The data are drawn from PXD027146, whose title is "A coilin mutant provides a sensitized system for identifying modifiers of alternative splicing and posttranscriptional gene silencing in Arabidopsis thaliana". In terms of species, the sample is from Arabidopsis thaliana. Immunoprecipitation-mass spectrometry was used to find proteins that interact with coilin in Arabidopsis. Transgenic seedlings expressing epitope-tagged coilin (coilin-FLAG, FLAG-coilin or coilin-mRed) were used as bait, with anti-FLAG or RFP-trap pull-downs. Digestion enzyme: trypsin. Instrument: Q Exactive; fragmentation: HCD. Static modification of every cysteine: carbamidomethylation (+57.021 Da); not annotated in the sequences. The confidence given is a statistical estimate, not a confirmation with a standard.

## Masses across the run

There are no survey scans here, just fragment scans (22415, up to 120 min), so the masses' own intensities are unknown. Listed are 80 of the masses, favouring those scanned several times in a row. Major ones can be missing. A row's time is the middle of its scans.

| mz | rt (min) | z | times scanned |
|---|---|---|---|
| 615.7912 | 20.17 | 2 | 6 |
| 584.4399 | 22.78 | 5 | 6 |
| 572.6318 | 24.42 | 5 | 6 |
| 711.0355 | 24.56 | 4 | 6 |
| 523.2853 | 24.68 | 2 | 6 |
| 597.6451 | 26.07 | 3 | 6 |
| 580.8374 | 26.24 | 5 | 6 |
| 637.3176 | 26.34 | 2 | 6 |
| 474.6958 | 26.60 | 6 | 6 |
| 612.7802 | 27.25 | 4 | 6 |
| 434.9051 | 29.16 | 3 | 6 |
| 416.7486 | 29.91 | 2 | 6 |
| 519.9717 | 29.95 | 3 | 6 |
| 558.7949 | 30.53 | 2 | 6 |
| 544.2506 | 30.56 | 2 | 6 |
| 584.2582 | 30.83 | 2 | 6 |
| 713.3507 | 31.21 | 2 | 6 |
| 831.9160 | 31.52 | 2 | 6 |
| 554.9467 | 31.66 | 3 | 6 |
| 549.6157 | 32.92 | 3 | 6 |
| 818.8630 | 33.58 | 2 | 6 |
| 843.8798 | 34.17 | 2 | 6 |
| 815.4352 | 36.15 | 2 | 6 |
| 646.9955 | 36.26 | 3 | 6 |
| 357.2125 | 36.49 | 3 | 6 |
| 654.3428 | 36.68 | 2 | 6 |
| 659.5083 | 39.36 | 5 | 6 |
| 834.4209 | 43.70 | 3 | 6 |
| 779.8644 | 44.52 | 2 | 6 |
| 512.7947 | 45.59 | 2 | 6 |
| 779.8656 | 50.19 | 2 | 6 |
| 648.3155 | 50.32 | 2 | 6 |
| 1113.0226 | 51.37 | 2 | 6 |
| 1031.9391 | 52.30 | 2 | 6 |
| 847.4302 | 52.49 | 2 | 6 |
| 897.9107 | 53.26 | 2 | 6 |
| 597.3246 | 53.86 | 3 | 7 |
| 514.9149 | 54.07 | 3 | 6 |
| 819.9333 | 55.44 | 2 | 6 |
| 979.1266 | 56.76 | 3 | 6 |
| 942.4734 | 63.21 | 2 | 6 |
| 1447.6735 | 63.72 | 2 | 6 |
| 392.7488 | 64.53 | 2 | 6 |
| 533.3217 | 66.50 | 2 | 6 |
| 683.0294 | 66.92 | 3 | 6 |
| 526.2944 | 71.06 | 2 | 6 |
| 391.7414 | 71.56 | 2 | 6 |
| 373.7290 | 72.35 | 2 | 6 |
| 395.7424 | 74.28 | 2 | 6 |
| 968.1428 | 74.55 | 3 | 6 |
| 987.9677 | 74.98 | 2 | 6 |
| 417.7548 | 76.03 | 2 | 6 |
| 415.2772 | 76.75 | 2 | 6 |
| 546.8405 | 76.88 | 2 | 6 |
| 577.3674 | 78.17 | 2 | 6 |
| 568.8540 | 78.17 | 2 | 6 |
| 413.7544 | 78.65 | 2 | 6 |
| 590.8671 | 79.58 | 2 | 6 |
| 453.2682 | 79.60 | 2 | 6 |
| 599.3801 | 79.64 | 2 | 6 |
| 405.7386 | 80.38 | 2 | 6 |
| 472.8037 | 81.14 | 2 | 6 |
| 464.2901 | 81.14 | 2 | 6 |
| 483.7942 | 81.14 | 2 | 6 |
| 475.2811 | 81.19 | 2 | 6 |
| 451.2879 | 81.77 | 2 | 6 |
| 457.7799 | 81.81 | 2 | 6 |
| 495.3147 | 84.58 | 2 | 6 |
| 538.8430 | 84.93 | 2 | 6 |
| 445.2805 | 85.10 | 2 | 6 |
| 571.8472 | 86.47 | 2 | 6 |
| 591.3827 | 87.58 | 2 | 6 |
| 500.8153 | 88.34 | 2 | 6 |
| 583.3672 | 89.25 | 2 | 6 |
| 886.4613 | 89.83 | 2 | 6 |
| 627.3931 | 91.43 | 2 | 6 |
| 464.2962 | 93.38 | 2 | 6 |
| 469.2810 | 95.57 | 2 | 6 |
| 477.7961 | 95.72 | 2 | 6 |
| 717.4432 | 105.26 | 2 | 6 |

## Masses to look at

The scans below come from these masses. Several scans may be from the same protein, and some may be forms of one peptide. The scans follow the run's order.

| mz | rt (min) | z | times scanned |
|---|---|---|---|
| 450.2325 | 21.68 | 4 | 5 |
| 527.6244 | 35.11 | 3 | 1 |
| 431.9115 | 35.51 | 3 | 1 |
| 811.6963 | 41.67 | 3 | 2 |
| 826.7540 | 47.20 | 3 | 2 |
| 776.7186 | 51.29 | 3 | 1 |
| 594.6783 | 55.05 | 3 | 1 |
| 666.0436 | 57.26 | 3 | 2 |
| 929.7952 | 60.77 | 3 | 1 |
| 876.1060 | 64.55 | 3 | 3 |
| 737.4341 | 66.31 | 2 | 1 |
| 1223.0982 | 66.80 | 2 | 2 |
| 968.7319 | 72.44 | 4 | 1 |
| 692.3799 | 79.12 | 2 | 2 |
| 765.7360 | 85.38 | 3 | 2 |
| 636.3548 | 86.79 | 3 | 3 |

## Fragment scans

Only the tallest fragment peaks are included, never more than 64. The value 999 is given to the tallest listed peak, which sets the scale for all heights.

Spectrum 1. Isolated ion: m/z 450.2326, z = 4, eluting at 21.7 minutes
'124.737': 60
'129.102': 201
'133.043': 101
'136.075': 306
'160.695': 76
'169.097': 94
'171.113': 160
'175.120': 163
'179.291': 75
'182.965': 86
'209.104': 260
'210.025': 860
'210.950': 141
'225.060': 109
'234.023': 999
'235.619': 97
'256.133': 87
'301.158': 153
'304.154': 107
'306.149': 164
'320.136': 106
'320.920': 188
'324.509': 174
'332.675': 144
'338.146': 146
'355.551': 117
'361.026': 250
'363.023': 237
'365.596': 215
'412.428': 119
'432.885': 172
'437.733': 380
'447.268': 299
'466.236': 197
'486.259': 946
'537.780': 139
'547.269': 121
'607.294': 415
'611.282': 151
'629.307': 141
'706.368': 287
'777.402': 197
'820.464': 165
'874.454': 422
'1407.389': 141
Likeliest peptide: HAEKYPTPPAVCSGKR
Chance of being right: 99%
From: Catalase-2 (CAT2, P25819)
Fragment ions: 133.043 imm C(cam) | 136.075 imm Y | 169.097 internal PA | 171.113 internal AV | 175.120 y1+ | 209.104 b2+ | 304.154 y5++ | 306.149 b5-H2O++ | 320.136 b3-H2O+ | 324.509 y9+++ | 338.146 b3+ | 437.733 y8++ | 447.268 y4+ | 466.236 b4+ | 486.259 y9++ | 537.780 b10-H2O++ | 607.294 y5+ | 629.307 b5+ | 706.368 y6+ | 777.402 y7+ | 874.454 y8+

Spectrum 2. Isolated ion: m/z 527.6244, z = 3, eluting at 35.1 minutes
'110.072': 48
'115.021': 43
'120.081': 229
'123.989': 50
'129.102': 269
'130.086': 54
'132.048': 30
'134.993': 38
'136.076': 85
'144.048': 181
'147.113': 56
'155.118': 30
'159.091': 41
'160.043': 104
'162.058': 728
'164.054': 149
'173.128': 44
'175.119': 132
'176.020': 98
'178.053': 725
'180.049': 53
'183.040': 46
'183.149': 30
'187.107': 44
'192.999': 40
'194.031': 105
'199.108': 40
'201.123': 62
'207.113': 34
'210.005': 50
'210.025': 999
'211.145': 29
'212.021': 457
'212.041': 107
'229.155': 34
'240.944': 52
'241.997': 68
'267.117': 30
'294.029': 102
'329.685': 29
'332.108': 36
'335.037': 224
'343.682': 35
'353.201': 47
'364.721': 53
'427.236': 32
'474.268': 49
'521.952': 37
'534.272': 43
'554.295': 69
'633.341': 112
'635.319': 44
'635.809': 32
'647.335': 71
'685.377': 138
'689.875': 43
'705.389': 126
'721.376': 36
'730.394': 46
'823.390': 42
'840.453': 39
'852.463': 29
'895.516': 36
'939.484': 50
Likeliest peptide: MRQNRPIPNWIR
Chance of being right: 90%
From: Large ribosomal subunit protein eL39y (RPL39B, Q8L8W6)
Fragment ions: 159.091 imm W | 175.119 y1+ | 343.682 b5++ | 521.952 precursor-NH3+++ | 554.295 b9++ | 647.335 b10++ | 685.377 y5+ | 895.516 y7+

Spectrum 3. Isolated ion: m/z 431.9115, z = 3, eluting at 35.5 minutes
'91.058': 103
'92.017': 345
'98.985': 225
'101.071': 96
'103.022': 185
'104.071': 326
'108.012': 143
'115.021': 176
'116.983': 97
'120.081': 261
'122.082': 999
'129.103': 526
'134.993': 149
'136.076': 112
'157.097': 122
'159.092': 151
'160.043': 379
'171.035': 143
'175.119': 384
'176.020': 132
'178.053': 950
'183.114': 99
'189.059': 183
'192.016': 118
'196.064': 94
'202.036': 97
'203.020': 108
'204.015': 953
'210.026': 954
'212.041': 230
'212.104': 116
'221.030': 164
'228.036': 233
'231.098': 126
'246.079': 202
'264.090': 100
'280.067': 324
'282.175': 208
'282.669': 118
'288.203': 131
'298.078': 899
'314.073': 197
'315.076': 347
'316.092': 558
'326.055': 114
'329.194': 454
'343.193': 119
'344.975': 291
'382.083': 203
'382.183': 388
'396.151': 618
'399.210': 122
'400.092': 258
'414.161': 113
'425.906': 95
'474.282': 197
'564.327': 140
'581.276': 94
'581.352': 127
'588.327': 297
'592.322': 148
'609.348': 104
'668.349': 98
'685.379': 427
Likeliest peptide: QNRPIPNWIR
Chance of being right: 99%
From: Large ribosomal subunit protein eL39y (RPL39B, Q8L8W6)
Fragment ions: 101.071 a1+ | 159.092 imm W | 175.119 y1+ | 288.203 y2+ | 343.193 y5++ | 382.183 b3-NH3+ | 399.210 b3+ | 425.906 precursor-H2O+++ | 474.282 y3+ | 581.352 a5+ | 588.327 y4+ | 592.322 b5-NH3+ | 609.348 b5+ | 668.349 y5-NH3+ | 685.379 y5+

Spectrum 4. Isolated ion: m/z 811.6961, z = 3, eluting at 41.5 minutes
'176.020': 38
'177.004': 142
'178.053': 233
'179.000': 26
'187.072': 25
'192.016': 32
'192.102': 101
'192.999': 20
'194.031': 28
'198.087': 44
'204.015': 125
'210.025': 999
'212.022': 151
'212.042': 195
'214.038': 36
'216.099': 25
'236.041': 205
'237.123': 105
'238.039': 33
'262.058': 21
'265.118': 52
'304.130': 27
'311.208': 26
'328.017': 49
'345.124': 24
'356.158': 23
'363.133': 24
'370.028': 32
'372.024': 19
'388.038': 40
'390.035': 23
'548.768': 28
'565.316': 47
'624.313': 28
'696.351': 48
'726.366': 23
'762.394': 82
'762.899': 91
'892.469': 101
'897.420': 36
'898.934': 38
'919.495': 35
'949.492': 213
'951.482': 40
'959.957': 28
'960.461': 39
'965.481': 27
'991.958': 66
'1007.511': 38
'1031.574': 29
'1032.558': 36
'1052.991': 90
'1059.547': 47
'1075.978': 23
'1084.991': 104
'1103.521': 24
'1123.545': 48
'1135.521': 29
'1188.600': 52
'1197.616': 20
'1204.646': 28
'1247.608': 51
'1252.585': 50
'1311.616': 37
Likeliest peptide: YTGEGESEEAKEGM[Oxidation]FVK[Trimethyl]GYTY
Chance of being right: 35%
From: Fructose-bisphosphate aldolase 2, chloroplastic (FBA2, Q944G9) (or a close relative), if the peptide is right
Fragment ions: 237.123 a2+ | 265.118 b2+ | 304.130 b3-H2O+ | 726.366 y12++ | 898.934 y15++ | 919.495 y7+ | 959.957 y17-CH4SO++ | 960.461 y17-CH4SO++ iso1 | 991.958 y17++ | 1052.991 y19-CH4SO++ | 1059.547 y9-CH4SO+ | 1075.978 b19++ | 1084.991 y19++ | 1103.521 y20-CH4SO++ | 1123.545 y9+ | 1135.521 y20++ | 1188.600 y10-CH4SO+ | 1252.585 y10+

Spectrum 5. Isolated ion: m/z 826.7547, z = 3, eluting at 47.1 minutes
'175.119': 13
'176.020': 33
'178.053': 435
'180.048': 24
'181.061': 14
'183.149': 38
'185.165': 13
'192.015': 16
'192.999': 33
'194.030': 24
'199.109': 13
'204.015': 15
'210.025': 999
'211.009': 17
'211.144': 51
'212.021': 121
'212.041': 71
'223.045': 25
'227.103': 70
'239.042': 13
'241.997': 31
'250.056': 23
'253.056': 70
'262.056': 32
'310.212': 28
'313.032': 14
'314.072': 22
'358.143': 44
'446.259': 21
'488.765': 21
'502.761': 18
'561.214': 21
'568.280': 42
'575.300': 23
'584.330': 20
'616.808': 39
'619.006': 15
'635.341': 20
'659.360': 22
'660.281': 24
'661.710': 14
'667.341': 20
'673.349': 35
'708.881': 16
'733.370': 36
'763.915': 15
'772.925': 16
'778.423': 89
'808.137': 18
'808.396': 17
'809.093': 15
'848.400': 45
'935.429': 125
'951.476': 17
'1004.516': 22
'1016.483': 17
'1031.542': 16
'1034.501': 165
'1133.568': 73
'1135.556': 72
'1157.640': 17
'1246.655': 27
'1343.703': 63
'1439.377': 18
Likeliest peptide: GHKIENVPEMPLVVSDSAEAVEK
Chance of being right: 99%
From: Large ribosomal subunit protein uL4y (RPL4D, P49691) (or a close relative)
Fragment ions: 310.212 internal PLV | 358.143 internal PEM | 446.259 y4+ | 502.761 b9++ | 568.280 b10++ | 575.300 y5+ | 616.808 b11++ | 673.349 b12++ | 733.370 y7+ | 778.423 b7+ | 848.400 y8+ | 935.429 y9+ | 1004.516 b9+ | 1016.483 y10-H2O+ | 1034.501 y10+ | 1133.568 y11+ | 1135.556 b10+ | 1246.655 y12+ | 1343.703 y13+

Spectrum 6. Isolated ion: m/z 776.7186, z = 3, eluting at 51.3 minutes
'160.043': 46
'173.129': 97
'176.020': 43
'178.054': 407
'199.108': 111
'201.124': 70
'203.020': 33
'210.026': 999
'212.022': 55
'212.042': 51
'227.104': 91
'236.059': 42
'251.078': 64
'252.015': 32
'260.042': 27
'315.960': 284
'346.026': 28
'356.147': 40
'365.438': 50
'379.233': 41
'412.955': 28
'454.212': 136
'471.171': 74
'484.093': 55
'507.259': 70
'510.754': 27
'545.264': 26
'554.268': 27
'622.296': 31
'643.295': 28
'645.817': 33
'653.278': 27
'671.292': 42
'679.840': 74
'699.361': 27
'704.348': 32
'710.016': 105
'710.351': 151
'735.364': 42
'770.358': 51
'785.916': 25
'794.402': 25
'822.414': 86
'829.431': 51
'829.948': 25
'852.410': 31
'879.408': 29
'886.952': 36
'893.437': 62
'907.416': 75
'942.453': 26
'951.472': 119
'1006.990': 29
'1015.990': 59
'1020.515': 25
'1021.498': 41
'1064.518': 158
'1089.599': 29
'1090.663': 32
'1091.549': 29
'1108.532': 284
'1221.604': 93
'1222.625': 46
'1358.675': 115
Likeliest peptide: VTPEEDSLVHISQASLDCTVK
Chance of being right: 99%
From: Histone deacetylase HDT2 (HDT2, Q56WH4)
Fragment ions: 173.129 a2+ | 201.124 b2+ | 356.147 internal PEE | 471.171 internal PEED | 507.259 y4+ | 545.264 b10-H2O++ | 554.268 b10++ | 622.296 y5+ | 643.295 a6+ | 653.278 b6-H2O+ | 671.292 b6+ | 679.840 y12++ | 710.016 y19+++ | 710.351 y19+++ iso1 | 735.364 y6+ | 785.916 y14++ | 822.414 y7+ | 829.431 y15++ | 886.952 y16++ | 893.437 y8+ | 942.453 y17-H2O++ | 951.472 y17++ | 1006.990 y18-H2O++ | 1015.990 y18++ | 1021.498 y9+ | 1064.518 y19++ | 1108.532 y10+ | 1221.604 y11+ | 1358.675 y12+

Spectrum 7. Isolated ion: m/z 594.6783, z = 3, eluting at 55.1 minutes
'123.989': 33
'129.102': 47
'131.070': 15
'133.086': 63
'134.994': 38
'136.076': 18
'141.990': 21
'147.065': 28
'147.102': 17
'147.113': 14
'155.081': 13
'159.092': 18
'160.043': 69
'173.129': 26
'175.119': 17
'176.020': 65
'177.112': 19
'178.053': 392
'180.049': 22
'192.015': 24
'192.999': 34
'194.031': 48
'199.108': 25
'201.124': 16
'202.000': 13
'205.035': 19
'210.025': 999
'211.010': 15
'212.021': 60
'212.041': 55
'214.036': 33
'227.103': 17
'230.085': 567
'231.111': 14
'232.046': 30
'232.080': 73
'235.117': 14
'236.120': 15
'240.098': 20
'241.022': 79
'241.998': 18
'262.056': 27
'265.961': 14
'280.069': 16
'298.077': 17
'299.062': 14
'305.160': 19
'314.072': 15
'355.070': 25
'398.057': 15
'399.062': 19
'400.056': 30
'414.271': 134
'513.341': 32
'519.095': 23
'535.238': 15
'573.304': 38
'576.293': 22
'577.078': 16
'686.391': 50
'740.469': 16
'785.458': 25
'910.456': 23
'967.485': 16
Likeliest peptide: KMVDVLVEQNIVPGIK
Chance of being right: 90%
From: Fructose-bisphosphate aldolase 2, chloroplastic (FBA2, Q944G9) (or a close relative)
Fragment ions: 129.102 y1-H2O+ | 147.113 y1+ | 414.271 y4+ | 513.341 y5+ | 573.304 b5+ | 686.391 b6+ | 740.469 y7+ | 785.458 b7+

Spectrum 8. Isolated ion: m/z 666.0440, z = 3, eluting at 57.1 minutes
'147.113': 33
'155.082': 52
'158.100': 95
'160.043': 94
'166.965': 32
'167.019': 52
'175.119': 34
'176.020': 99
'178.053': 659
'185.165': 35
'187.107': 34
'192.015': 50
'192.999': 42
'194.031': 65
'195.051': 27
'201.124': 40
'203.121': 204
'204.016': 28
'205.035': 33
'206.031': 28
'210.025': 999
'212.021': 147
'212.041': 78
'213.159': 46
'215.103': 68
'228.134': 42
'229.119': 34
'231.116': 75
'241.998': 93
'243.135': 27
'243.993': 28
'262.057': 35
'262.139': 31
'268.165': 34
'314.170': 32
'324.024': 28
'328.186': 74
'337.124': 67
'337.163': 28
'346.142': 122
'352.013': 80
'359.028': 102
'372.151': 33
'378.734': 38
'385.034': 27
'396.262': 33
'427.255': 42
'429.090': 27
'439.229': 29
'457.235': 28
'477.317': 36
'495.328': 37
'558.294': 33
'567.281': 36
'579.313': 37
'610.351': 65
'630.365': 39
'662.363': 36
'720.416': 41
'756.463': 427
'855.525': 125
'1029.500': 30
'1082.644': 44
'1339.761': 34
Likeliest peptide: MVDVLVEQNIVPGIKVDK
Chance of being right: 99%
From: Fructose-bisphosphate aldolase 2, chloroplastic (FBA2, Q944G9) (or a close relative)
Fragment ions: 147.113 y1+ | 203.121 a2+ | 231.116 b2+ | 262.139 y2+ | 268.165 internal PGI | 314.170 internal VDV | 328.186 internal DVL | 346.142 b3+ | 372.151 internal EQN | 378.734 y7++ | 396.262 internal PGIK | 427.255 internal VDVL | 495.328 internal PGIKV | 558.294 b5+ | 610.351 internal PGIKVD | 756.463 y7+ | 855.525 y8+ | 1082.644 y10+ | 1339.761 y12+

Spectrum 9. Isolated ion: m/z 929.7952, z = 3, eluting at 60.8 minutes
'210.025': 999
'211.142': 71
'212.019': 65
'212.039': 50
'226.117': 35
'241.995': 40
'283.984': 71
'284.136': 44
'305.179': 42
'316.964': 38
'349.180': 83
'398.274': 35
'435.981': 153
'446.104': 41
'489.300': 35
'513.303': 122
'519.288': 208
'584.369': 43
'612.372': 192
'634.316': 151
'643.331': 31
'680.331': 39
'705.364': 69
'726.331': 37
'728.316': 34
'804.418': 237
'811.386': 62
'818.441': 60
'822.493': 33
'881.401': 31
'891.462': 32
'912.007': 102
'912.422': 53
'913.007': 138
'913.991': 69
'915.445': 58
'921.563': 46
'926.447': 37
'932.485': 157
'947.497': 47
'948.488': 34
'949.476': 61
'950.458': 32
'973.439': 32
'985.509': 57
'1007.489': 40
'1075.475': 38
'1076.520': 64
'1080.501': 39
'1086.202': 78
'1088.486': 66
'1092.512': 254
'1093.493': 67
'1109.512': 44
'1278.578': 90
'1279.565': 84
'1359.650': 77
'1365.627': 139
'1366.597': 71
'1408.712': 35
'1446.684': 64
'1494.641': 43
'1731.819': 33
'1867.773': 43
Likeliest peptide: VDKGLVPLVGSNNESWCQGLDGLSSR
Chance of being right: 99%
From: Fructose-bisphosphate aldolase 2, chloroplastic (FBA2, Q944G9)
Fragment ions: 349.180 y3+ | 398.274 internal KGLV | 513.303 b5+ | 519.288 y5+ | 612.372 b6+ | 634.316 y6+ | 804.418 y8+ | 822.493 b8+ | 915.445 y9-NH3+ | 921.563 b9+ | 932.485 y9+ | 1075.475 y10-NH3+ | 1092.512 y10+ | 1278.578 y11+ | 1365.627 y12+ | 1494.641 y13+

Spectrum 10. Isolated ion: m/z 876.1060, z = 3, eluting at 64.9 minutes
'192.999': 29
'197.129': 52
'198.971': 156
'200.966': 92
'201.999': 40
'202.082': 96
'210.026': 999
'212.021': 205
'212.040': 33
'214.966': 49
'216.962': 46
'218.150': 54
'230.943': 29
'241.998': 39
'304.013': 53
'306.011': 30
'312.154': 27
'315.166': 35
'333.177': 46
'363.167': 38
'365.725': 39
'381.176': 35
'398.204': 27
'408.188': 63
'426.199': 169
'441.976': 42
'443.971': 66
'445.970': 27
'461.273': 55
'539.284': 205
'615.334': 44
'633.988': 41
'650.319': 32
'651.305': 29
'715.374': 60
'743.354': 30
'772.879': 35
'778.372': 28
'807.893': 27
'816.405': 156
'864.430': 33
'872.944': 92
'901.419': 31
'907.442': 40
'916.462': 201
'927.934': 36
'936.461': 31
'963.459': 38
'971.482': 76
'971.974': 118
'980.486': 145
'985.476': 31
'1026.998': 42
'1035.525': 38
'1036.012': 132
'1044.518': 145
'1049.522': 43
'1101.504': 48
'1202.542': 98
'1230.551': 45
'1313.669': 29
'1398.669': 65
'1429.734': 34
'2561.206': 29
Likeliest peptide: [Gln->pyro-Glu]-QISNLQQSISDAEQRGENALKDAK
Chance of being right: 99%
From: Keratin, type II cytoskeletal 1 (KRT1, P04264, Homo sapiens) (or a close relative), a common contaminant
Fragment ions: 197.129 a2+ | 202.082 internal SN | 218.150 y2+ | 312.154 b3+ | 315.166 y3-H2O+ | 333.177 y3+ | 398.204 a4+ | 408.188 b4-H2O+ | 426.199 b4+ | 461.273 y4+ | 539.284 b5+ | 615.334 y11++ | 650.319 b6-NH3+ | 715.374 y13++ | 772.879 y14++ | 778.372 b7-NH3+ | 807.893 y15-NH3++ | 816.405 y15++ | 864.430 b8-H2O+ | 872.944 y16++ | 916.462 y17++ | 971.482 y18-H2O++ | 971.974 y18-NH3++ | 980.486 y18++ | 1035.525 y19-H2O++ | 1036.012 y19-NH3++ | 1044.518 y19++ | 1429.734 y13+

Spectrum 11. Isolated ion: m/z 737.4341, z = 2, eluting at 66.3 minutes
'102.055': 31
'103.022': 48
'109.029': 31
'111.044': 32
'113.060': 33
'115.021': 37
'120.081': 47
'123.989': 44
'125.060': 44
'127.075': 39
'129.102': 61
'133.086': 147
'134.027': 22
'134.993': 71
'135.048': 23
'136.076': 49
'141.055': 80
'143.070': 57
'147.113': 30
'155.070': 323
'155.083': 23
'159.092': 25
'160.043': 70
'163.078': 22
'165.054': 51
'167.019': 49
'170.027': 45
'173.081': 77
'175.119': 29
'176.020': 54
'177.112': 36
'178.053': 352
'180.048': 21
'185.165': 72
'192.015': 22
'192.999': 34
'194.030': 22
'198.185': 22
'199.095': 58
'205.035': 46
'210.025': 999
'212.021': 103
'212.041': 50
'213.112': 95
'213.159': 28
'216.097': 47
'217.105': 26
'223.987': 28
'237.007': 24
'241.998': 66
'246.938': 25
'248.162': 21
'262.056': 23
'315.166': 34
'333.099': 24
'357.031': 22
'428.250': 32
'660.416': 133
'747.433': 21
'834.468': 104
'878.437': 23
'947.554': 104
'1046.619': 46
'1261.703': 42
Likeliest peptide: LVSQVISSLTASLR
Chance of being right: 90%
From: Tubulin alpha-2 chain (TUBA2, B9DGT7) (or a close relative)
Fragment ions: 175.119 y1+ | 185.165 a2+ | 213.159 b2+ | 428.250 b4+ | 747.433 y7+ | 834.468 y8+ | 947.554 y9+ | 1046.619 y10+ | 1261.703 y12+

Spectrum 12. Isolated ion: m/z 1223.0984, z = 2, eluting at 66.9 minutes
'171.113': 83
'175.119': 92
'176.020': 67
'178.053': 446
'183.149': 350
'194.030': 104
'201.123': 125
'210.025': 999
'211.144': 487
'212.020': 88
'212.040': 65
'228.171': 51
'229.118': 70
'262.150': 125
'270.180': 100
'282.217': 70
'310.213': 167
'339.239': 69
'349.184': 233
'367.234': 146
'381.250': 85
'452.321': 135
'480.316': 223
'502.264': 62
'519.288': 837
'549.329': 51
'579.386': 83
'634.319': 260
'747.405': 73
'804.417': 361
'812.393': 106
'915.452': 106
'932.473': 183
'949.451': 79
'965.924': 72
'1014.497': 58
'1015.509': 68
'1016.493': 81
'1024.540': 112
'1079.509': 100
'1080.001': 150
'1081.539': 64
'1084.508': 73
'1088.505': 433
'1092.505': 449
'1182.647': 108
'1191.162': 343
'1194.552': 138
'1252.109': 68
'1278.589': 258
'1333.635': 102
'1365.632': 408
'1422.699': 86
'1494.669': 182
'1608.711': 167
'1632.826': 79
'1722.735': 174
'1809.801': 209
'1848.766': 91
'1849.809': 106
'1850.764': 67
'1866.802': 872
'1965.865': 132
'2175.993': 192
Against scan 9, the neutral mass is about 342.18 Da lighter. Shared peaks include that scan's y5+, y6+, y8+, y9+, y10+, y11+, y12+ and y13+. Shifted by that mass: scan 9's b8+ to 480.316 (b5+ here), b9+ to 579.386 (b6+ here).
Likeliest peptide: GLVPLVGSNNESWCQGLDGLSSR
Chance of being right: 99%
From: Fructose-bisphosphate aldolase 2, chloroplastic (FBA2, Q944G9)
Fragment ions: 171.113 b2+ | 175.119 y1+ | 183.149 internal PL-CO | 201.123 internal LS | 211.144 internal PL | 229.118 internal LD | 262.150 y2+ | 270.180 b3+ | 310.213 internal LVP | 339.239 a4+ | 349.184 y3+ | 367.234 b4+ | 452.321 a5+ | 480.316 b5+ | 502.264 y5-NH3+ | 519.288 y5+ | 579.386 b6+ | 634.319 y6+ | 747.405 y7+ | 804.417 y8+ | 915.452 y9-NH3+ | 932.473 y9+ | 1079.509 y20-H2O++ | 1080.001 y20-NH3++ | 1088.505 y20++ | 1092.505 y10+ | 1278.589 y11+ | 1365.632 y12+ | 1494.669 y13+ | 1608.711 y14+ | 1722.735 y15+ | 1809.801 y16+ | 1848.766 y17-H2O+ | 1849.809 y17-NH3+ | 1866.802 y17+ | 1965.865 y18+ | 2175.993 y20+

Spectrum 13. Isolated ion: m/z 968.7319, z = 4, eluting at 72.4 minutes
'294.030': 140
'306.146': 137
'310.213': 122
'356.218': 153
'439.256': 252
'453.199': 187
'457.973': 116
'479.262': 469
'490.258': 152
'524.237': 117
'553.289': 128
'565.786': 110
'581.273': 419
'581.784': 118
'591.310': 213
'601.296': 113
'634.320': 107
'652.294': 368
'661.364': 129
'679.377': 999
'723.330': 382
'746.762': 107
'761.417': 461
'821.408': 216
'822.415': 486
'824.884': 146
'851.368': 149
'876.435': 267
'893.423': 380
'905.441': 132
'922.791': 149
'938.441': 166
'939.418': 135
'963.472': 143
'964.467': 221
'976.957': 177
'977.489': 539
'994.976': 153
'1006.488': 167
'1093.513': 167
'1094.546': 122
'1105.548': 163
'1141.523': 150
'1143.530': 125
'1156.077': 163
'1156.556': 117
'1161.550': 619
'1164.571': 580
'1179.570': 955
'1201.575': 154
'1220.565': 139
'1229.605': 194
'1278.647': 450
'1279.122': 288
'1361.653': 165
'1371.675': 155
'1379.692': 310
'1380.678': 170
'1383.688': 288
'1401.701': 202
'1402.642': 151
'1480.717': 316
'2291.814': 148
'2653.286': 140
Likeliest peptide: YAAISQDSGLVPIVEPEILLDGEHDIDRTYDVAEK isolated at M+1
Chance of being right: 35%
From: Fructose-bisphosphate aldolase 2, chloroplastic (FBA2, Q944G9), if the peptide is right
Fragment ions: 306.146 b3+ | 310.213 internal LVP | 356.218 internal EIL | 439.256 internal PIVE | 634.320 b6+ | 922.791 y24+++ | 938.441 y16++ | 963.472 y8-H2O+ | 964.467 y8-NH3+ | 994.976 y17++ | 1006.488 b10+ | 1105.548 b11+ | 1156.077 y20-NH3++ | 1164.571 y20++ | 1220.565 y21-NH3++ | 1278.647 y22++ | 1379.692 b26-NH3++ | 1383.688 y24++

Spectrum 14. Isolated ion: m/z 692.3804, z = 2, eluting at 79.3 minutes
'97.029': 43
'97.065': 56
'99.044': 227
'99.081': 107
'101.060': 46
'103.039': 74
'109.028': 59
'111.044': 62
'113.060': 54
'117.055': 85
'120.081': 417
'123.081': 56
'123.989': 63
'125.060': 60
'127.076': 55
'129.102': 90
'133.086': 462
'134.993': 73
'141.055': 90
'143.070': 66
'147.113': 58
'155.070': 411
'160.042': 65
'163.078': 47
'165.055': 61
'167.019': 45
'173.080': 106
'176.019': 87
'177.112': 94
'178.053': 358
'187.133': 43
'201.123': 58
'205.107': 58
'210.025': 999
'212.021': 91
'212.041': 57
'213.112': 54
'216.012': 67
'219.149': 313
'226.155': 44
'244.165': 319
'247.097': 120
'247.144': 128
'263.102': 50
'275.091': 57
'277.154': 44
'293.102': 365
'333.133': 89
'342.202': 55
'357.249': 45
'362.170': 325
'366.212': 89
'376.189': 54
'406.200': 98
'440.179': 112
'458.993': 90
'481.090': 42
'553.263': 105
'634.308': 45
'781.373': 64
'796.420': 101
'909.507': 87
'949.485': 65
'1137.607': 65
Likeliest peptide: VFDIIYEFIPK
Chance of being right: 99%
From: AT4G23670 protein (At4g23670, Q9SUR0)
Fragment ions: 120.081 imm F | 129.102 y1-H2O+ | 147.113 y1+ | 219.149 a2+ | 226.155 y2-H2O+ | 244.165 y2+ | 247.144 b2+ | 342.202 internal DII | 357.249 y3+ | 362.170 b3+ | 376.189 internal FDI | 440.179 internal YEF | 553.263 internal IYEF | 796.420 y6+ | 909.507 y7+ | 1137.607 y9+

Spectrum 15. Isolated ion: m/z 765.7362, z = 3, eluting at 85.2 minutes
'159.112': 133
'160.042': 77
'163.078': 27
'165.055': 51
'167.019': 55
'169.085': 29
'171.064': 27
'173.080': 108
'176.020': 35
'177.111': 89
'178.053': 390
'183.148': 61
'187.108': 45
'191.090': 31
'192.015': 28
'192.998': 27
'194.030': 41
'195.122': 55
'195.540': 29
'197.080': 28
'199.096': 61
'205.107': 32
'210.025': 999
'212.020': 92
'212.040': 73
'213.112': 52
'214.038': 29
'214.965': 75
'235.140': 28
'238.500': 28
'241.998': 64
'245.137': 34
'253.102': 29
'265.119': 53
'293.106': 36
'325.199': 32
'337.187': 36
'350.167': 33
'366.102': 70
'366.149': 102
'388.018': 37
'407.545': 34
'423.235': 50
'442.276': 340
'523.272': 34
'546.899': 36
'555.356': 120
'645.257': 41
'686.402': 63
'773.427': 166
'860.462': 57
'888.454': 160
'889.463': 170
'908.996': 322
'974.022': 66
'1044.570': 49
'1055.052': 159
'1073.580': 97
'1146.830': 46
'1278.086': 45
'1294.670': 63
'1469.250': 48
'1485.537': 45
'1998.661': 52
Likeliest peptide: not identified

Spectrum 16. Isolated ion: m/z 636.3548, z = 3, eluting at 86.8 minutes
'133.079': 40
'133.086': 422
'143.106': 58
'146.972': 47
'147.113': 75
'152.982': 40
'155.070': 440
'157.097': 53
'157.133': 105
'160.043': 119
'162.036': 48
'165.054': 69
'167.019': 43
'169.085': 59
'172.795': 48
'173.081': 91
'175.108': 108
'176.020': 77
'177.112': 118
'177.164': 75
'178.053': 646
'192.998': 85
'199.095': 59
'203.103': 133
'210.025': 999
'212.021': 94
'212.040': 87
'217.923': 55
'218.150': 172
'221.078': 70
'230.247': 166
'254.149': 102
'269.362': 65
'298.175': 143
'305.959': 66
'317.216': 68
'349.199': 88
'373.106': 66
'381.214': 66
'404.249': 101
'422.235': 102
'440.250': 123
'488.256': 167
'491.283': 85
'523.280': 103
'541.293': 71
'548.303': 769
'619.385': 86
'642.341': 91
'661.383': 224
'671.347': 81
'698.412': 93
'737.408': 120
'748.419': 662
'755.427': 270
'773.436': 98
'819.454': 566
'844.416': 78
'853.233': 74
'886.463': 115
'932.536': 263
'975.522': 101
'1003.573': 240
Likeliest peptide: TTLTAALTMALASIGSSVAK
Chance of being right: 99%
From: Elongation factor Tu, chloroplastic (TUFA, P17745)
Fragment ions: 147.113 y1+ | 175.108 a2+ | 203.103 b2+ | 218.150 y2+ | 298.175 b3-H2O+ | 317.216 y3+ | 404.249 y4+ | 491.283 y5+ | 541.293 b6-H2O+ | 548.303 y6+ | 661.383 y7+ | 737.408 y16-NH3++ | 748.419 y8+ | 755.427 b8-H2O+ | 773.436 b8+ | 819.454 y9+ | 886.463 b9-H2O+ | 932.536 y10+ | 975.522 b10+ | 1003.573 y11+

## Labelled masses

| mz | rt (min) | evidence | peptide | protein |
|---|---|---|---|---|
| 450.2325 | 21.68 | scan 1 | HAEKYPTPPAVCSGKR | CAT2 |
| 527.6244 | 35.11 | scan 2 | MRQNRPIPNWIR | RPL39B |
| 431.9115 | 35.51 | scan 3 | QNRPIPNWIR | RPL39B |
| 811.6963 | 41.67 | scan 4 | YTGEGESEEAKEGM[Oxidation]FVK[Trimethyl]GYTY (only a guess) | FBA2 (or a close relative), if the peptide is right |
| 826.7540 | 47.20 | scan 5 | GHKIENVPEMPLVVSDSAEAVEK | RPL4D (or a close relative) |
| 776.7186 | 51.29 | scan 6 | VTPEEDSLVHISQASLDCTVK | HDT2 |
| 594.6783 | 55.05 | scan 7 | KMVDVLVEQNIVPGIK | FBA2 (or a close relative) |
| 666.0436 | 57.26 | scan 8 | MVDVLVEQNIVPGIKVDK | FBA2 (or a close relative) |
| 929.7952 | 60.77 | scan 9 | VDKGLVPLVGSNNESWCQGLDGLSSR | FBA2 |
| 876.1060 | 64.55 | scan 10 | [Gln->pyro-Glu]-QISNLQQSISDAEQRGENALKDAK | KRT1 of Homo sapiens (or a close relative), a contaminant |
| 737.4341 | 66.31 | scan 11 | LVSQVISSLTASLR | TUBA2 (or a close relative) |
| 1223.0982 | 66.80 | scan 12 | GLVPLVGSNNESWCQGLDGLSSR | FBA2 |
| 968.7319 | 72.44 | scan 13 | YAAISQDSGLVPIVEPEILLDGEHDIDRTYDVAEK isolated at M+1 (only a guess) | FBA2, if the peptide is right |
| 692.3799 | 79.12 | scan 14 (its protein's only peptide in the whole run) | VFDIIYEFIPK | AT4G23670 protein (Q9SUR0) (rests on one peptide) |
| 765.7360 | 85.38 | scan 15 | unknown | - |
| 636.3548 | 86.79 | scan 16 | TTLTAALTMALASIGSSVAK | TUFA |

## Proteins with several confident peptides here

- Scans 2 and 3: 2 peptides of Large ribosomal subunit protein eL39y (RPL39B, Q8L8W6). These scans cover residues 17-28 of its 51 residues.
- Scans 7, 8, 9 and 12: 4 peptides of Fructose-bisphosphate aldolase 2, chloroplastic (FBA2, Q944G9). These scans cover residues 131-172 of its 398 residues. 2 of the peptides could also come from a close relative. Scans 4 and 13 may belong here too.